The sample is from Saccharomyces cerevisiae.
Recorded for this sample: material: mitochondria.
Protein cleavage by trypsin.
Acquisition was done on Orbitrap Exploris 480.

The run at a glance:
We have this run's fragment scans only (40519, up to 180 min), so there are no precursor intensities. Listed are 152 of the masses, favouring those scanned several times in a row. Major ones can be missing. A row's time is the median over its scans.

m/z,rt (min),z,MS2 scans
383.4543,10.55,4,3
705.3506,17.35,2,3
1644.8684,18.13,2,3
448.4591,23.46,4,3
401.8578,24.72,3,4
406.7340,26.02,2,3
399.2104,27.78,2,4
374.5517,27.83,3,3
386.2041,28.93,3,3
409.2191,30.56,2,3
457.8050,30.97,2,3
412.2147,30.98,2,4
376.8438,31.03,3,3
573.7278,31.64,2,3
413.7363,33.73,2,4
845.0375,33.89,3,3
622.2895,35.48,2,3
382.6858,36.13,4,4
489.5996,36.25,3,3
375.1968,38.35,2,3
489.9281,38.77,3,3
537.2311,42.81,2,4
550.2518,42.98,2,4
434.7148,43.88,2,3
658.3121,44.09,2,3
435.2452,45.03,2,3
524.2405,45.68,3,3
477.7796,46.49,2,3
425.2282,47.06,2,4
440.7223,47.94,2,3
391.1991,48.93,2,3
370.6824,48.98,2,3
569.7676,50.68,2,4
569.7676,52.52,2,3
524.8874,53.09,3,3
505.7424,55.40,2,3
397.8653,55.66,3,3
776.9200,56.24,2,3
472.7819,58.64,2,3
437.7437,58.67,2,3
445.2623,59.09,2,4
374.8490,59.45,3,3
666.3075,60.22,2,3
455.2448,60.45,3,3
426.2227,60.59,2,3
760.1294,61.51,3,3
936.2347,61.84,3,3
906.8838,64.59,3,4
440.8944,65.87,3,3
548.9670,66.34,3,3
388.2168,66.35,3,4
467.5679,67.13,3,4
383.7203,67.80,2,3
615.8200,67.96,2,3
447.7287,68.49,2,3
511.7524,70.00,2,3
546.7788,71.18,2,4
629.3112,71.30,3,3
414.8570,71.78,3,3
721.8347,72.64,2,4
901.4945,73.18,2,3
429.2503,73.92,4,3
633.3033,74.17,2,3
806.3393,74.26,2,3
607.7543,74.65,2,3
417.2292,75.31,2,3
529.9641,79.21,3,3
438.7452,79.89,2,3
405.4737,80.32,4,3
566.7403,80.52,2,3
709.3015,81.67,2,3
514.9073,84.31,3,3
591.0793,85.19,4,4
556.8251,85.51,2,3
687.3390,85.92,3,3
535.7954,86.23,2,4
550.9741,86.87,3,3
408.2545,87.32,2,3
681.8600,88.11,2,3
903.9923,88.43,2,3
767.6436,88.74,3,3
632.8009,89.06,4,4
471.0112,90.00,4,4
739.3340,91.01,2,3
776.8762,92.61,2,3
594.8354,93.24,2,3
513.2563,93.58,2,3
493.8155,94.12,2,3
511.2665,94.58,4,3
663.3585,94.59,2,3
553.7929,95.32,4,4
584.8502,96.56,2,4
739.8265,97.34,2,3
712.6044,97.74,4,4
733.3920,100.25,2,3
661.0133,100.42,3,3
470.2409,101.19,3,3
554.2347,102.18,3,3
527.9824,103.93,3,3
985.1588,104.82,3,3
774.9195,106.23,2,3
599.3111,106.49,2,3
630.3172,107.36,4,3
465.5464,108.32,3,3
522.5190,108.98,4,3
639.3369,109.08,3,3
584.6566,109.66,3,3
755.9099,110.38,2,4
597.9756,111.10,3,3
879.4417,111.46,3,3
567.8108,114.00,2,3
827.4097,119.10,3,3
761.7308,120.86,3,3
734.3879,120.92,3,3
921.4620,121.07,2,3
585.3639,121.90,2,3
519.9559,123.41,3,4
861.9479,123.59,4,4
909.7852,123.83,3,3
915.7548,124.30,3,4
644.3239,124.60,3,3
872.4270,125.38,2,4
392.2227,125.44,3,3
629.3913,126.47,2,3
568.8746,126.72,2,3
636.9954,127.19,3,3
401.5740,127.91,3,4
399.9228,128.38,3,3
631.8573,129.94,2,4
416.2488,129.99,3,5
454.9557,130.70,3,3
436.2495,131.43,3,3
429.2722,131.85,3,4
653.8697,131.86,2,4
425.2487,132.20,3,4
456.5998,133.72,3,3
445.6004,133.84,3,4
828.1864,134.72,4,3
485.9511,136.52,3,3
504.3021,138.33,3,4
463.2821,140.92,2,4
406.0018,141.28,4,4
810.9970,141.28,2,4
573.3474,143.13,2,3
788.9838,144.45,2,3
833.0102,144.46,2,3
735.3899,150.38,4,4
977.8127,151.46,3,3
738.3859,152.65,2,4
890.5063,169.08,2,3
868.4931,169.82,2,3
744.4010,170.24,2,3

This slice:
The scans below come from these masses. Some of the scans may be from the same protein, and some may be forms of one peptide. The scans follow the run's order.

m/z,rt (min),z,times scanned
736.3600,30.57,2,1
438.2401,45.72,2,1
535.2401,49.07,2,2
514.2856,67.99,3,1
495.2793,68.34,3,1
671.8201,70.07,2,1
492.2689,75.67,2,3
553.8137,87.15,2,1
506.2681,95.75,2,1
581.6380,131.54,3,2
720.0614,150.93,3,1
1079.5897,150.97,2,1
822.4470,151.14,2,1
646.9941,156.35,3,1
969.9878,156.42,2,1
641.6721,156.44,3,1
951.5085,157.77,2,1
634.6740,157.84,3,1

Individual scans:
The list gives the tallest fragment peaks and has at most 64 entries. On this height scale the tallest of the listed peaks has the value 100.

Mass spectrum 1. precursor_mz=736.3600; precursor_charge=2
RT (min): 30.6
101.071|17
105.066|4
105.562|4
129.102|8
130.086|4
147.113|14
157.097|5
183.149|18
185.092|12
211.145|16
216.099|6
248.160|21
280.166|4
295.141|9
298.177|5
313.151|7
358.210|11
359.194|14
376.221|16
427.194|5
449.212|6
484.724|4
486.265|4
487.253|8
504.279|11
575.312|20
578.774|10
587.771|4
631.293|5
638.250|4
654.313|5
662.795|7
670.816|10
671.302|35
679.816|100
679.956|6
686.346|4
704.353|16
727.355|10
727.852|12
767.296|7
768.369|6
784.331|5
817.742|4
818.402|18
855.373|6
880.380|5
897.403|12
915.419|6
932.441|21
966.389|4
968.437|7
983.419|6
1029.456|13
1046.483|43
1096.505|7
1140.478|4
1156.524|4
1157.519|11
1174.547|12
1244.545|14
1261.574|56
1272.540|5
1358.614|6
Candidates:
#1 LPSQNNNEAQQTK | 0.99
Ions assigned: 147.113 y1 | 248.160 y2 | 376.221 y3 | 504.279 y4 | 575.312 y5 | 704.353 y6 | 818.402 y7 | 932.441 y8 | 1046.483 y9 | 1174.547 y10 | 587.771 y10^2 | 1261.574 y11 | 631.293 y11^2 | 1358.614 y12 | 679.816 y12^2 | 211.145 b2 | 298.177 b3 | 654.313 b6 | 768.369 b7 | 897.403 b8 | 968.437 b9 | 1096.505 b10 | 129.102 y1-H2O | 130.086 y1-NH3 | 358.210 y3-H2O | 359.194 y3-NH3 | 486.265 y4-H2O | 487.253 y4-NH3 | 686.346 y6-H2O | 915.419 y8-NH3 | 1029.456 y9-NH3 | 1156.524 y10-H2O | 1157.519 y10-NH3 | 578.774 y10-H2O^2 | 1244.545 y11-NH3 | 670.816 y12-H2O^2 | 671.302 y12-NH3^2 | 280.166 b3-H2O | 880.380 b8-NH3 | 183.149 a2 | 727.355 precursor-H2O^2 | 727.852 precursor-NH3^2 | 157.097 internal PS-CO | 185.092 internal PS | 216.099 internal SQ | 295.141 internal PSQ-H2O | 313.151 internal PSQ | 427.194 internal PSQN | 101.071 Q immonium

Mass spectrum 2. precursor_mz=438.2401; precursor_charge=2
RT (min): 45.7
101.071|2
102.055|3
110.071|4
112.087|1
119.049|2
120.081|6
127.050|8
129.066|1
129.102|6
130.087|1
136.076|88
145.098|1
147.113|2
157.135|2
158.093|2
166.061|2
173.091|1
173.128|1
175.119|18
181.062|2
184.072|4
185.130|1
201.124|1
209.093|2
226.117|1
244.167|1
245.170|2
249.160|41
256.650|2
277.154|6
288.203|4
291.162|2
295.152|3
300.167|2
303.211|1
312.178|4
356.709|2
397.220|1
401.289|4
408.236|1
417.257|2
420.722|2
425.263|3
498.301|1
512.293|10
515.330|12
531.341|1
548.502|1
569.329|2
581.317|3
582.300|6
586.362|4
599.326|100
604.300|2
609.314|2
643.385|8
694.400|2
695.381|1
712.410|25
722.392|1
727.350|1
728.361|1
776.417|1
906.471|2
Candidates:
#1 YLSSLHR | 0.99
Ions assigned: 175.119 y1 | 312.178 y2 | 425.263 y3 | 512.293 y4 | 256.650 y4^2 | 599.326 y5 | 300.167 y5^2 | 712.410 y6 | 356.709 y6^2 | 277.154 b2 | 158.093 y1-NH3 | 295.152 y2-NH3 | 408.236 y3-NH3 | 581.317 y5-H2O | 582.300 y5-NH3 | 291.162 y5-H2O^2 | 694.400 y6-H2O | 695.381 y6-NH3 | 249.160 a2 | 173.128 internal LS-CO | 201.124 internal LS | 110.071 H immonium | 112.087 R-NH3 immonium | 136.076 Y immonium

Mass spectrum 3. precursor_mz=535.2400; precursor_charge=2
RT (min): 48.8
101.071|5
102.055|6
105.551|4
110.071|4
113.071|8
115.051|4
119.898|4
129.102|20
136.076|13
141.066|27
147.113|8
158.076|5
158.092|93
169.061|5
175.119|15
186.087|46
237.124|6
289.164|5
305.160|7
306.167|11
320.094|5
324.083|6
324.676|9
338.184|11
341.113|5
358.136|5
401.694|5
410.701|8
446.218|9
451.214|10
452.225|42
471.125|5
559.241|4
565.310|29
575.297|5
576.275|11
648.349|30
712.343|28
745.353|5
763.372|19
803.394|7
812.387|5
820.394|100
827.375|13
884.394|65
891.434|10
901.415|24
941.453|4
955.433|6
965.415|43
Candidates:
#1 NAGDM(+15.99)INRY | 0.99
Ions assigned: 338.184 y2 | 452.225 y3 | 565.310 y4 | 712.343 y5 | 827.375 y6 | 884.394 y7 | 955.433 y8 | 186.087 b2 | 358.136 b4 | 648.349 y5-CH4SO | 763.372 y6-CH4SO | 820.394 y7-CH4SO | 891.434 y8-CH4SO | 169.061 b2-NH3 | 341.113 b4-NH3 | 158.092 a2 | 320.094 internal GDM(+15.99) | 136.076 Y immonium

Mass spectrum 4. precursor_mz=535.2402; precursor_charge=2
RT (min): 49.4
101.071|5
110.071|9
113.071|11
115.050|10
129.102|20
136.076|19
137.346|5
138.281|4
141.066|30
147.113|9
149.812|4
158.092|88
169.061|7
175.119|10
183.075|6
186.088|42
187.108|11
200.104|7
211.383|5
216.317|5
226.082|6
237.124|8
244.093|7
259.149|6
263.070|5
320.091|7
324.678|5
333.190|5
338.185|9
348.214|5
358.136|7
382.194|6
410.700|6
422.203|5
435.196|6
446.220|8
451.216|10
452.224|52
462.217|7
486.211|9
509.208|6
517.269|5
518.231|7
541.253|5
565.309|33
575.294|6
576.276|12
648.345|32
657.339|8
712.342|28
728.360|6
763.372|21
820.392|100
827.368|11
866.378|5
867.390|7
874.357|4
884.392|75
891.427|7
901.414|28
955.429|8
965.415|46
The same precursor as scan 3. The peaks in common include scan 3's b4, y2, y3, y4, y5, y6, y7 and y8.
Candidates:
#1 NAGDM(+15.99)INRY | 0.99
Ions assigned: 338.185 y2 | 452.224 y3 | 565.309 y4 | 712.342 y5 | 827.368 y6 | 884.392 y7 | 955.429 y8 | 186.088 b2 | 358.136 b4 | 435.196 y3-NH3 | 648.345 y5-CH4SO | 763.372 y6-CH4SO | 820.392 y7-CH4SO | 866.378 y7-H2O | 891.427 y8-CH4SO | 169.061 b2-NH3 | 226.082 b3-NH3 | 158.092 a2 | 244.093 internal AGD | 263.070 internal DM(+15.99) | 320.091 internal GDM(+15.99) | 136.076 Y immonium

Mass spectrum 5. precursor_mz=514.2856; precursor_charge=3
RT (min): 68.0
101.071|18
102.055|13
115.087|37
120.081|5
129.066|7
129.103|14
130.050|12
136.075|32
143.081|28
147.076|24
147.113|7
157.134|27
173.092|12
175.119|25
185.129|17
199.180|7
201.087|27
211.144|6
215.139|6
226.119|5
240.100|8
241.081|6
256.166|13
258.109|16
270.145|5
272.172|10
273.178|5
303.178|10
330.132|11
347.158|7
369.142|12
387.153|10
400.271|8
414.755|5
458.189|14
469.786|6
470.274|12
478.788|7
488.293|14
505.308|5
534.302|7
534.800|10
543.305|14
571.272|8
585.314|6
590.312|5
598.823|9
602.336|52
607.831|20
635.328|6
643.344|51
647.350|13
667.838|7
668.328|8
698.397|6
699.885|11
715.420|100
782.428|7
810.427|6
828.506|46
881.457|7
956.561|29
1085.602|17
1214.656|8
Candidates:
#1 AAIAEEQILNK(+57.02)QR | 0.90
Ions assigned: 175.119 y1 | 303.178 y2 | 488.293 y3 | 602.336 y4 | 715.420 y5 | 828.506 y6 | 414.755 y6^2 | 956.561 y7 | 478.788 y7^2 | 1085.602 y8 | 543.305 y8^2 | 1214.656 y9 | 607.831 y9^2 | 643.344 y10^2 | 699.885 y11^2 | 143.081 b2 | 256.166 b3 | 585.314 y4-NH3 | 698.397 y5-NH3 | 470.274 y7-NH3^2 | 534.302 y8-H2O^2 | 534.800 y8-NH3^2 | 598.823 y9-H2O^2 | 115.087 a2 | 157.134 internal AI-CO | 173.092 internal AE-CO | 185.129 internal AI | 201.087 internal AE | 240.100 internal EQ-H2O | 258.109 internal EQ | 330.132 internal AEE | 369.142 internal EEQ-H2O | 387.153 internal EEQ | 458.189 internal AEEQ | 101.071 Q immonium | 102.055 E immonium

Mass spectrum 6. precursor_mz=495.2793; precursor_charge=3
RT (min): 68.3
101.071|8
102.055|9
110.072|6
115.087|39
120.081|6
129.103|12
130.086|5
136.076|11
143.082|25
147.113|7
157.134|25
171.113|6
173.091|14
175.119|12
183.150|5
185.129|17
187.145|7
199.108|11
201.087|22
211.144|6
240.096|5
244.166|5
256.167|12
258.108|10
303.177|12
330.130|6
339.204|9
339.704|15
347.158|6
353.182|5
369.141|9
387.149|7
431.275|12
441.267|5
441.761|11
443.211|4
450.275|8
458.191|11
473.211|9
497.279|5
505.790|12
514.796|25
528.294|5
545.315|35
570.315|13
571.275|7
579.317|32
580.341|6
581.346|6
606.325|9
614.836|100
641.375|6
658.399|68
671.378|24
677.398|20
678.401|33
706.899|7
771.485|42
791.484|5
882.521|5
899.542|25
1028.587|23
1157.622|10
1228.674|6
Relative to scan 5, the neutral mass is about 57.02 Da lighter. The peaks in common include that scan's b2, b3, y1 and y2. Moved by the same mass: scan 5's y3 to 431.275, y4 to 545.315, y5 to 658.399, y6 to 771.485, y7 to 899.542.
Candidates:
#1 AAIAEEQILNKQR | 0.99
Ions assigned: 175.119 y1 | 303.177 y2 | 431.275 y3 | 545.315 y4 | 658.399 y5 | 771.485 y6 | 899.542 y7 | 450.275 y7^2 | 1028.587 y8 | 514.796 y8^2 | 1157.622 y9 | 579.317 y9^2 | 1228.674 y10 | 614.836 y10^2 | 671.378 y11^2 | 706.899 y12^2 | 143.082 b2 | 256.167 b3 | 528.294 y4-NH3 | 641.375 y5-NH3 | 882.521 y7-NH3 | 441.761 y7-NH3^2 | 505.790 y8-H2O^2 | 570.315 y9-H2O^2 | 606.325 y10-NH3^2 | 115.087 a2 | 157.134 internal AI-CO | 173.091 internal AE-CO | 185.129 internal AI | 201.087 internal AE | 240.096 internal EQ-H2O | 258.108 internal EQ | 330.130 internal AEE | 369.141 internal EEQ-H2O | 387.149 internal EEQ | 443.211 internal IAEE | 458.191 internal AEEQ | 101.071 Q immonium | 102.055 E immonium

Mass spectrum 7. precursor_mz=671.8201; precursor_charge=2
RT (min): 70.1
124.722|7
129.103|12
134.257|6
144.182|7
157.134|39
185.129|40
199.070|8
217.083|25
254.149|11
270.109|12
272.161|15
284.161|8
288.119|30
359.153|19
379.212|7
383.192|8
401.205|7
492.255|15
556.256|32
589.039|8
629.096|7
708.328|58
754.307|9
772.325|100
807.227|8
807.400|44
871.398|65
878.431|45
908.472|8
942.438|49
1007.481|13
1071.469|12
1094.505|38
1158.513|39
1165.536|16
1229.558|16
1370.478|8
Candidates:
#1 IASEAVTDSM(+15.99)FR | 0.99
Ions assigned: 556.256 y4 | 772.325 y6 | 871.398 y7 | 942.438 y8 | 1071.469 y9 | 1158.513 y10 | 1229.558 y11 | 185.129 b2 | 272.161 b3 | 401.205 b4 | 492.255 y4-CH4SO | 708.328 y6-CH4SO | 807.400 y7-CH4SO | 1007.481 y9-CH4SO | 254.149 b3-H2O | 383.192 b4-H2O | 157.134 a2 | 199.070 internal SE-H2O | 217.083 internal SE | 270.109 internal ASE-H2O | 288.119 internal ASE

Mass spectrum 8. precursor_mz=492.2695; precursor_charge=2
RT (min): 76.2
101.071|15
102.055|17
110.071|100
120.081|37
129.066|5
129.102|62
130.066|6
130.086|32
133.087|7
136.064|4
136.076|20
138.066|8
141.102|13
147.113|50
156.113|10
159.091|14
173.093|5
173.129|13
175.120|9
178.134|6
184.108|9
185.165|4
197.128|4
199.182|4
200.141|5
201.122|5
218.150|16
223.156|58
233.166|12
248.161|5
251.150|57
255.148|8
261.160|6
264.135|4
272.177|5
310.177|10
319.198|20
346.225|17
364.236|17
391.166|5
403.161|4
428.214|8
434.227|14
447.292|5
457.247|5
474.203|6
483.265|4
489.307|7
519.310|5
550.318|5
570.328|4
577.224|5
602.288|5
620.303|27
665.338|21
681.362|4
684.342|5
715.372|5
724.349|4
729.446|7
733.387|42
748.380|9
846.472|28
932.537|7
Candidates:
#1 HLIWDTAK | 0.99
Ions assigned: 147.113 y1 | 218.150 y2 | 319.198 y3 | 434.227 y4 | 620.303 y5 | 733.387 y6 | 846.472 y7 | 251.150 b2 | 364.236 b3 | 550.318 b4 | 665.338 b5 | 129.102 y1-H2O | 130.086 y1-NH3 | 200.141 y2-H2O | 201.122 y2-NH3 | 602.288 y5-H2O | 715.372 y6-H2O | 346.225 b3-H2O | 748.380 b6-H2O | 223.156 a2 | 483.265 precursor-H2O^2 | 173.093 internal TA | 403.161 internal WDT | 110.071 H immonium | 159.091 W immonium

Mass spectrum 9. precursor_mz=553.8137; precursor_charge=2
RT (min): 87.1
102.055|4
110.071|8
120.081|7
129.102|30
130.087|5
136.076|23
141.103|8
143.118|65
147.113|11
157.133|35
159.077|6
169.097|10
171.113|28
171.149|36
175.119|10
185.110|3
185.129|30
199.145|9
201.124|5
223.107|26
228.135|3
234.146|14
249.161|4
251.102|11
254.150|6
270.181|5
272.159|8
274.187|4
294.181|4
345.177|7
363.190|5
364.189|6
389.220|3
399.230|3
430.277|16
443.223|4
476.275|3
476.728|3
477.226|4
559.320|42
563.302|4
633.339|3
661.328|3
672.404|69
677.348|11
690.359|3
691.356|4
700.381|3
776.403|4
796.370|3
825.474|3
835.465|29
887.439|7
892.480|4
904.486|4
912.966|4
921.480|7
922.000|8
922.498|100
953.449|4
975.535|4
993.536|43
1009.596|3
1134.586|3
Candidates:
#1 LASYLEK(+27.99)VR | 0.90
Ions assigned: 175.119 y1 | 274.187 y2 | 430.277 y3 | 559.320 y4 | 672.404 y5 | 835.465 y6 | 922.498 y7 | 993.536 y8 | 185.129 b2 | 272.159 b3 | 677.348 b6 | 904.486 y7-H2O | 975.535 y8-H2O | 254.150 b3-H2O | 157.133 a2 | 159.077 internal AS | 223.107 internal SY-CO | 251.102 internal SY | 364.189 internal SYL | 102.055 E immonium | 136.076 Y immonium

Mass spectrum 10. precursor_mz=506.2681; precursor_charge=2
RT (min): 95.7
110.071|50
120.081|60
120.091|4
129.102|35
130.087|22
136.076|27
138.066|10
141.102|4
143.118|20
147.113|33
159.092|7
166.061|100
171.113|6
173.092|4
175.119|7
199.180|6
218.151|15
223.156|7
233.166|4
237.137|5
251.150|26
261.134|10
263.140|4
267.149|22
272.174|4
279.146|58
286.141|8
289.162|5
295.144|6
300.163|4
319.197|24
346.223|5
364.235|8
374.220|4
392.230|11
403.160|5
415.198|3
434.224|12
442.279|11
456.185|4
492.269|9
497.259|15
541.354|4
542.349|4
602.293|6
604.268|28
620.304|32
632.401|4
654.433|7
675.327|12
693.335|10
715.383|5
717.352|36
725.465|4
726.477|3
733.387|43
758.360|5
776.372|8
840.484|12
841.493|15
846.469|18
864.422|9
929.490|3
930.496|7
Compared with scan 8, this peptide measures about 28.00 Da heavier. The peaks in common include that scan's y1, y2, y3, y4, y5, y6 and y7. Shifted by that mass: that scan's b2 to 279.146, b3 to 392.230, b5 to 693.335.
Candidates:
#1 (+27.99)-HLIWDTAK | 0.90
Ions assigned: 147.113 y1 | 218.151 y2 | 319.197 y3 | 434.224 y4 | 620.304 y5 | 733.387 y6 | 846.469 y7 | 166.061 b1 | 279.146 b2 | 392.230 b3 | 693.335 b5 | 129.102 y1-H2O | 130.087 y1-NH3 | 602.293 y5-H2O | 715.383 y6-H2O | 261.134 b2-H2O | 374.220 b3-H2O | 675.327 b5-H2O | 776.372 b6-H2O | 138.066 a1 | 251.150 a2 | 364.235 a3 | 497.259 precursor-H2O^2 | 173.092 internal TA | 403.160 internal WDT | 415.198 internal IWD | 110.071 H immonium | 159.092 W immonium

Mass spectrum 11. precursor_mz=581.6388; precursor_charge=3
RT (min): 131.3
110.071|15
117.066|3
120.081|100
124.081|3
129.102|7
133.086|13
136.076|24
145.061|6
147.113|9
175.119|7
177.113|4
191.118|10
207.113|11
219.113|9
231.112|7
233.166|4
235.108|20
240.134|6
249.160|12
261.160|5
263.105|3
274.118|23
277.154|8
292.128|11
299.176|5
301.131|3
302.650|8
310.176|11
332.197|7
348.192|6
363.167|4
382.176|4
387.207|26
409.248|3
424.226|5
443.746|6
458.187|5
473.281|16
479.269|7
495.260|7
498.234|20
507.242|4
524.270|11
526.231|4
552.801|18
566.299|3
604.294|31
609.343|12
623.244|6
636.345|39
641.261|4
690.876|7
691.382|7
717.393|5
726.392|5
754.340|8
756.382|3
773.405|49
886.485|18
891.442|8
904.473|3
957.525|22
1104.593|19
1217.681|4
Candidates:
#1 GSFAYLFAIHYGGAIR | 0.99
Ions assigned: 175.119 y1 | 473.281 y5 | 636.345 y6 | 773.405 y7 | 387.207 y7^2 | 886.485 y8 | 443.746 y8^2 | 957.525 y9 | 479.269 y9^2 | 1104.593 y10 | 552.801 y10^2 | 1217.681 y11 | 609.343 y11^2 | 690.876 y12^2 | 726.392 y13^2 | 145.061 b2 | 292.128 b3 | 363.167 b4 | 526.231 b5 | 756.382 y7-NH3 | 274.118 b3-H2O | 117.066 a2 | 498.234 a5 | 191.118 internal FA-CO | 207.113 internal SF-CO | 219.113 internal FA | 233.166 internal LF-CO | 235.108 internal SF | 249.160 internal YL-CO | 261.160 internal LF | 277.154 internal YL | 301.131 internal HY | 332.197 internal LFA | 348.192 internal AYL | 382.176 internal FAY | 424.226 internal YLF | 495.260 internal FAYL | 110.071 H immonium | 120.081 F immonium | 136.076 Y immonium | 691.382 y12^2 iso1
Probable co-eluting peptide: DFQSYIVSSLPGSTDK [z=3] - 147.113 y1 | 263.105 b2 | 507.242 y5 | 604.294 y6 | 641.261 b5 | 754.340 b6 | 891.442 y9

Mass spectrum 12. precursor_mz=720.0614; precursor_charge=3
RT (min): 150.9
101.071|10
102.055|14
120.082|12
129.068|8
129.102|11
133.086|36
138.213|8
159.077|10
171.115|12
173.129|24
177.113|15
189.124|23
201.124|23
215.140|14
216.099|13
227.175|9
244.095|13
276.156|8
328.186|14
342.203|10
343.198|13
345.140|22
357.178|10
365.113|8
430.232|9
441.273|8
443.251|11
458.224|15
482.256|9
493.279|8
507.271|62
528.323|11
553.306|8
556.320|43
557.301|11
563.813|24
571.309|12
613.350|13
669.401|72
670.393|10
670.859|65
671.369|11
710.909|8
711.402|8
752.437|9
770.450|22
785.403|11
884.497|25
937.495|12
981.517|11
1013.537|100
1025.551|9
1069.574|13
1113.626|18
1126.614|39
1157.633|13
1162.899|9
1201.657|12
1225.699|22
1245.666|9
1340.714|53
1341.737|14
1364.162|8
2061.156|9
Candidates:
#1 TRQAVITNELVDIITGASSLG | 0.99
Ions assigned: 189.124 y2 | 276.156 y3 | 556.320 b5 | 669.401 b6 | 770.450 b7 | 884.497 b8 | 1013.537 b9 | 507.271 b9^2 | 1126.614 b10 | 563.813 b10^2 | 1225.699 b11 | 613.350 b11^2 | 1340.714 b12 | 670.859 b12^2 | 752.437 b7-H2O | 528.323 a5 | 159.077 internal TG | 173.129 internal SL-CO | 201.124 internal SL | 215.140 internal IT | 216.099 internal TN | 227.175 internal II | 328.186 internal LVD | 342.203 internal ELV | 343.198 internal ITGA | 345.140 internal TNE | 357.178 internal NEL | 441.273 internal LVDI | 443.251 internal DIIT | 458.224 internal ITNE | 101.071 Q immonium | 102.055 E immonium

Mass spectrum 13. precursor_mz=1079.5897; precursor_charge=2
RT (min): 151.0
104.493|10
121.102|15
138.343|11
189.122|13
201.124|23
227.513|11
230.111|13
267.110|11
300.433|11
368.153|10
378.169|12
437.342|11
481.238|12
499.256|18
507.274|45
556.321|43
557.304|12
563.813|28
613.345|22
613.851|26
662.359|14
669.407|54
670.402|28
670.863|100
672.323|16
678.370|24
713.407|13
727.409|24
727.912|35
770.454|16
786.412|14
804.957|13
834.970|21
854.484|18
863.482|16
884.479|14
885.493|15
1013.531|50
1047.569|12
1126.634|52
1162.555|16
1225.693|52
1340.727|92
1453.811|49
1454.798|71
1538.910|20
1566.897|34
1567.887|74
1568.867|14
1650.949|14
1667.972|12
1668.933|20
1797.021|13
The same neutral mass as scan 12, at another charge and at about the same time. The peaks in common include that scan's b9, b10, b10^2, b11, b11^2, b12, b12^2 and y2.
Candidates:
#1 TRQAVITNELVDIITGASSLG | 0.99
Ions assigned: 189.122 y2 | 556.321 b5 | 669.407 b6 | 770.454 b7 | 884.479 b8 | 1013.531 b9 | 1126.634 b10 | 563.813 b10^2 | 1225.693 b11 | 613.345 b11^2 | 1340.727 b12 | 670.863 b12^2 | 1453.811 b13 | 727.409 b13^2 | 1566.897 b14 | 662.359 b12-NH3^2 | 854.484 b16-NH3^2 | 201.124 internal SL | 613.851 b11^2 iso1 | 727.912 b13^2 iso1

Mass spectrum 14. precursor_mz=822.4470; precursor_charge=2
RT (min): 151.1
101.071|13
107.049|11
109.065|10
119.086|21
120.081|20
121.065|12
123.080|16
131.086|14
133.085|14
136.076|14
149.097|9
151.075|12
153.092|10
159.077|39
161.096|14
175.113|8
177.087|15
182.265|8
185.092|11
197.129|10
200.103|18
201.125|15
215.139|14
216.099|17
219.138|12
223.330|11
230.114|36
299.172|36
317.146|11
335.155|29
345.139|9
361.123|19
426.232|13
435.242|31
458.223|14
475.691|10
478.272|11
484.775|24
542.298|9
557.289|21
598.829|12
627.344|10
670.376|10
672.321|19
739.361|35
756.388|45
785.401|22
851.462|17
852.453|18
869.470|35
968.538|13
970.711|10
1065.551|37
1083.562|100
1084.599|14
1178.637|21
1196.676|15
Candidates:
#1 QAVITNELVDIITGAS | 0.99
Ions assigned: 177.087 y2 | 335.155 y4 | 200.103 b2 | 299.172 b3 | 627.344 b6 | 756.388 b7 | 869.470 b8 | 968.538 b9 | 1083.562 b10 | 159.077 y2-H2O | 216.099 y3-H2O | 317.146 y4-H2O | 739.361 b7-NH3 | 851.462 b8-H2O | 852.453 b8-NH3 | 1065.551 b10-H2O | 1178.637 b11-H2O | 101.071 a1 | 197.129 internal IT-H2O | 215.139 internal IT | 230.114 internal TGA | 345.139 internal TNE | 458.223 internal ITNE

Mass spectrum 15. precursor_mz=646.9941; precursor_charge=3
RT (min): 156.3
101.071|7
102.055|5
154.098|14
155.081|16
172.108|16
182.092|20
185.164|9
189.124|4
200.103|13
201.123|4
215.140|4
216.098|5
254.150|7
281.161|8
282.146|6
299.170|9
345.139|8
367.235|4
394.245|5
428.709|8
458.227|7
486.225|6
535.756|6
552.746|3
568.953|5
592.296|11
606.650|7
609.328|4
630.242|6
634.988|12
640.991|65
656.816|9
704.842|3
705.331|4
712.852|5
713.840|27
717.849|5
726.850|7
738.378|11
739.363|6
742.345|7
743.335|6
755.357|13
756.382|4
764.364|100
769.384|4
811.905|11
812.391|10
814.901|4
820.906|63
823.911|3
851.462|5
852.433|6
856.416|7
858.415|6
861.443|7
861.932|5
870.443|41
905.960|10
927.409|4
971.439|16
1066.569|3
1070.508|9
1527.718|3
Candidates: not identified

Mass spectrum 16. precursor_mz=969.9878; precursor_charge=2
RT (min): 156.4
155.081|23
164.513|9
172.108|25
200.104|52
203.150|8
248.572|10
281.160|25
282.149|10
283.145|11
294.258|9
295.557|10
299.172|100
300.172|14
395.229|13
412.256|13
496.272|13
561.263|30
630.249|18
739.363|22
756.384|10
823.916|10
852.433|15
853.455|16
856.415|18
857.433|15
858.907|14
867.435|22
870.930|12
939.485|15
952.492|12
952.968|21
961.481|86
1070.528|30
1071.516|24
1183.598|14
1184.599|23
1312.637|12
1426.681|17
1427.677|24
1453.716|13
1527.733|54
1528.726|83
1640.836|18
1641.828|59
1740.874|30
Candidates: none found

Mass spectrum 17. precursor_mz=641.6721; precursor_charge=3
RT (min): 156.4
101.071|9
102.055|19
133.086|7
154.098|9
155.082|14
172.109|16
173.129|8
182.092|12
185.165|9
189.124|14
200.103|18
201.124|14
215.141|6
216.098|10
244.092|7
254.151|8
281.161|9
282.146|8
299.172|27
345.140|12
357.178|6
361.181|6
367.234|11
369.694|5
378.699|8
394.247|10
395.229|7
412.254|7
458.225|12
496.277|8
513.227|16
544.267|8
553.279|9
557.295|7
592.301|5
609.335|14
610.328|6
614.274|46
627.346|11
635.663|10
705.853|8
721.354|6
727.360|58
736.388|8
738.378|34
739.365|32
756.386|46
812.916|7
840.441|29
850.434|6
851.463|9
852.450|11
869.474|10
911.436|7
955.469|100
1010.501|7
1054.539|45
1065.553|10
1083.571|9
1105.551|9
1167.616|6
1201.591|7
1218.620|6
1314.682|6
Candidates: no peptide assigned

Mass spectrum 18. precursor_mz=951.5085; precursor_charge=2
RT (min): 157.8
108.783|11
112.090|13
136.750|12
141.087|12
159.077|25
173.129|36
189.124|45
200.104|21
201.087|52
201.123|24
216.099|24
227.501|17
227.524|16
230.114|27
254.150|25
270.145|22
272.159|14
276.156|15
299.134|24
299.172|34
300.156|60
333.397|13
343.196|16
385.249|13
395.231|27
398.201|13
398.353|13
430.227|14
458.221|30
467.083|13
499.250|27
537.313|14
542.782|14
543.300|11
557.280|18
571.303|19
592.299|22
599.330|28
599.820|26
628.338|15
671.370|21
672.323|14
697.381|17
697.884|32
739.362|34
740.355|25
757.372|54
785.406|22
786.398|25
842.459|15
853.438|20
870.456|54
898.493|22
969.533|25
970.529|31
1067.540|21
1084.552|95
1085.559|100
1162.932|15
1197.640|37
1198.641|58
Against scan 12, the neutral mass is about 256.16 Da lighter. Shared peaks include that scan's y2 and y3. Shifted by that mass: that scan's b8 to 628.338 (b6 here), b9 to 757.372 (b7 here), b10 to 870.456 (b8 here), b11 to 969.533 (b9 here), b12 to 1084.552 (b10 here).
Candidates:
#1 QAVITN(+0.98)ELVDIITGASSLG | 0.50
#2 Q(+0.98)AVITNELVDIITGASSLG | 0.45
Positional isomers that this scan does not fully resolve.
Ions assigned (top candidate): 189.124 y2 | 276.156 y3 | 592.299 y7 | 200.104 b2 | 299.172 b3 | 628.338 b6 | 757.372 b7 | 870.456 b8 | 969.533 b9 | 1084.552 b10 | 1197.640 b11 | 395.231 b4-NH3 | 739.362 b7-H2O | 740.355 b7-NH3 | 853.438 b8-NH3 | 1067.540 b10-NH3 | 216.099 internal GAS | 230.114 internal TGA | 385.249 internal AVIT | 970.529 b9 iso1 | 1085.559 b10 iso1

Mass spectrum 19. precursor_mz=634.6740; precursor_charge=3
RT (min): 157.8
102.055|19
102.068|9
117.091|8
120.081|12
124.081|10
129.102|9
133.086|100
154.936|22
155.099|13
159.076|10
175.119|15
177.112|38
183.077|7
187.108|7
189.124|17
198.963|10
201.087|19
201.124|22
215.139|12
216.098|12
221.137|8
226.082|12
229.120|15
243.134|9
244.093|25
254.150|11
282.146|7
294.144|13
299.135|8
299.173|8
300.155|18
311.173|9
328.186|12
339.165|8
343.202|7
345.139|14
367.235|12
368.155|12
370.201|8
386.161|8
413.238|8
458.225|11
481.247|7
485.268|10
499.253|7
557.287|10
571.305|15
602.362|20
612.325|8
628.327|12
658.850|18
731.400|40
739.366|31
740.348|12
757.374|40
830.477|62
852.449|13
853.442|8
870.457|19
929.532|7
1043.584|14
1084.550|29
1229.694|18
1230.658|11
Against scan 12, this peptide measures about 256.16 Da lighter. Recurring here: scan 12's y2. Moved by the same mass: scan 12's b5 to 300.155 (b3 here), b6 to 413.238 (b4 here), b8 to 628.327 (b6 here), b9 to 757.374 (b7 here), b10 to 870.457 (b8 here).
Candidates:
#1 Q(+0.98)AVITNELVDIITGASSLG | 0.90
Ions assigned: 189.124 y2 | 201.087 b2 | 300.155 b3 | 413.238 b4 | 628.327 b6 | 757.374 b7 | 870.457 b8 | 1084.550 b10 | 183.077 b2-H2O | 282.146 b3-H2O | 739.366 b7-H2O | 740.348 b7-NH3 | 852.449 b8-H2O | 853.442 b8-NH3 | 102.055 a1 | 216.098 internal GAS | 328.186 internal LVD | 345.139 internal TNE | 458.225 internal ITNE

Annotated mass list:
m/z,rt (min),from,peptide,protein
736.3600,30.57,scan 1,LPSQNNNEAQQTK,MRPS9
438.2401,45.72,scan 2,YLSSLHR,SDH3 (or a close relative)
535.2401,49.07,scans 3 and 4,NAGDM(+15.99)INRY,ATP3
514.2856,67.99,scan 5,AAIAEEQILNK(+57.02)QR,SDH3
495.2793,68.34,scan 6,AAIAEEQILNKQR,SDH3
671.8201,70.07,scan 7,IASEAVTDSM(+15.99)FR,TAZ1
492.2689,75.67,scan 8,HLIWDTAK,SDH3
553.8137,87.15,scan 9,LASYLEK(+27.99)VR,-
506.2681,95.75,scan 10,(+27.99)-HLIWDTAK,SDH3
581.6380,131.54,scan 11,GSFAYLFAIHYGGAIR,SDH3
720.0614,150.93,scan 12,TRQAVITNELVDIITGASSLG,ATP3
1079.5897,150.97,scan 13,TRQAVITNELVDIITGASSLG,ATP3
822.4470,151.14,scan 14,QAVITNELVDIITGAS,ATP3
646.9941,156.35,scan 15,unlabelled,-
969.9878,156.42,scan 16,unlabelled,-
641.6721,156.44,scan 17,unlabelled,-
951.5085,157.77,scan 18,QAVITN(+0.98)ELVDIITGASSLG (site uncertain),ATP3
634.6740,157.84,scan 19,Q(+0.98)AVITNELVDIITGASSLG,ATP3

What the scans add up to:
- Scans 2, 5, 6, 8, 10 and 11: 4 peptides of Succinate dehydrogenase [ubiquinone] cytochrome b subunit, mitochondrial (SDH3, P33421). These scans cover residues 60-72, 91-97 and 147-170 of its 198 residues. 1 of the peptides could also come from a close relative.
- Scans 3, 4, 12, 13, 14, 18 and 19: 4 peptides of ATP synthase subunit gamma, mitochondrial (ATP3, P38077). These scans cover residues 276-284 and 291-311 of its 311 residues.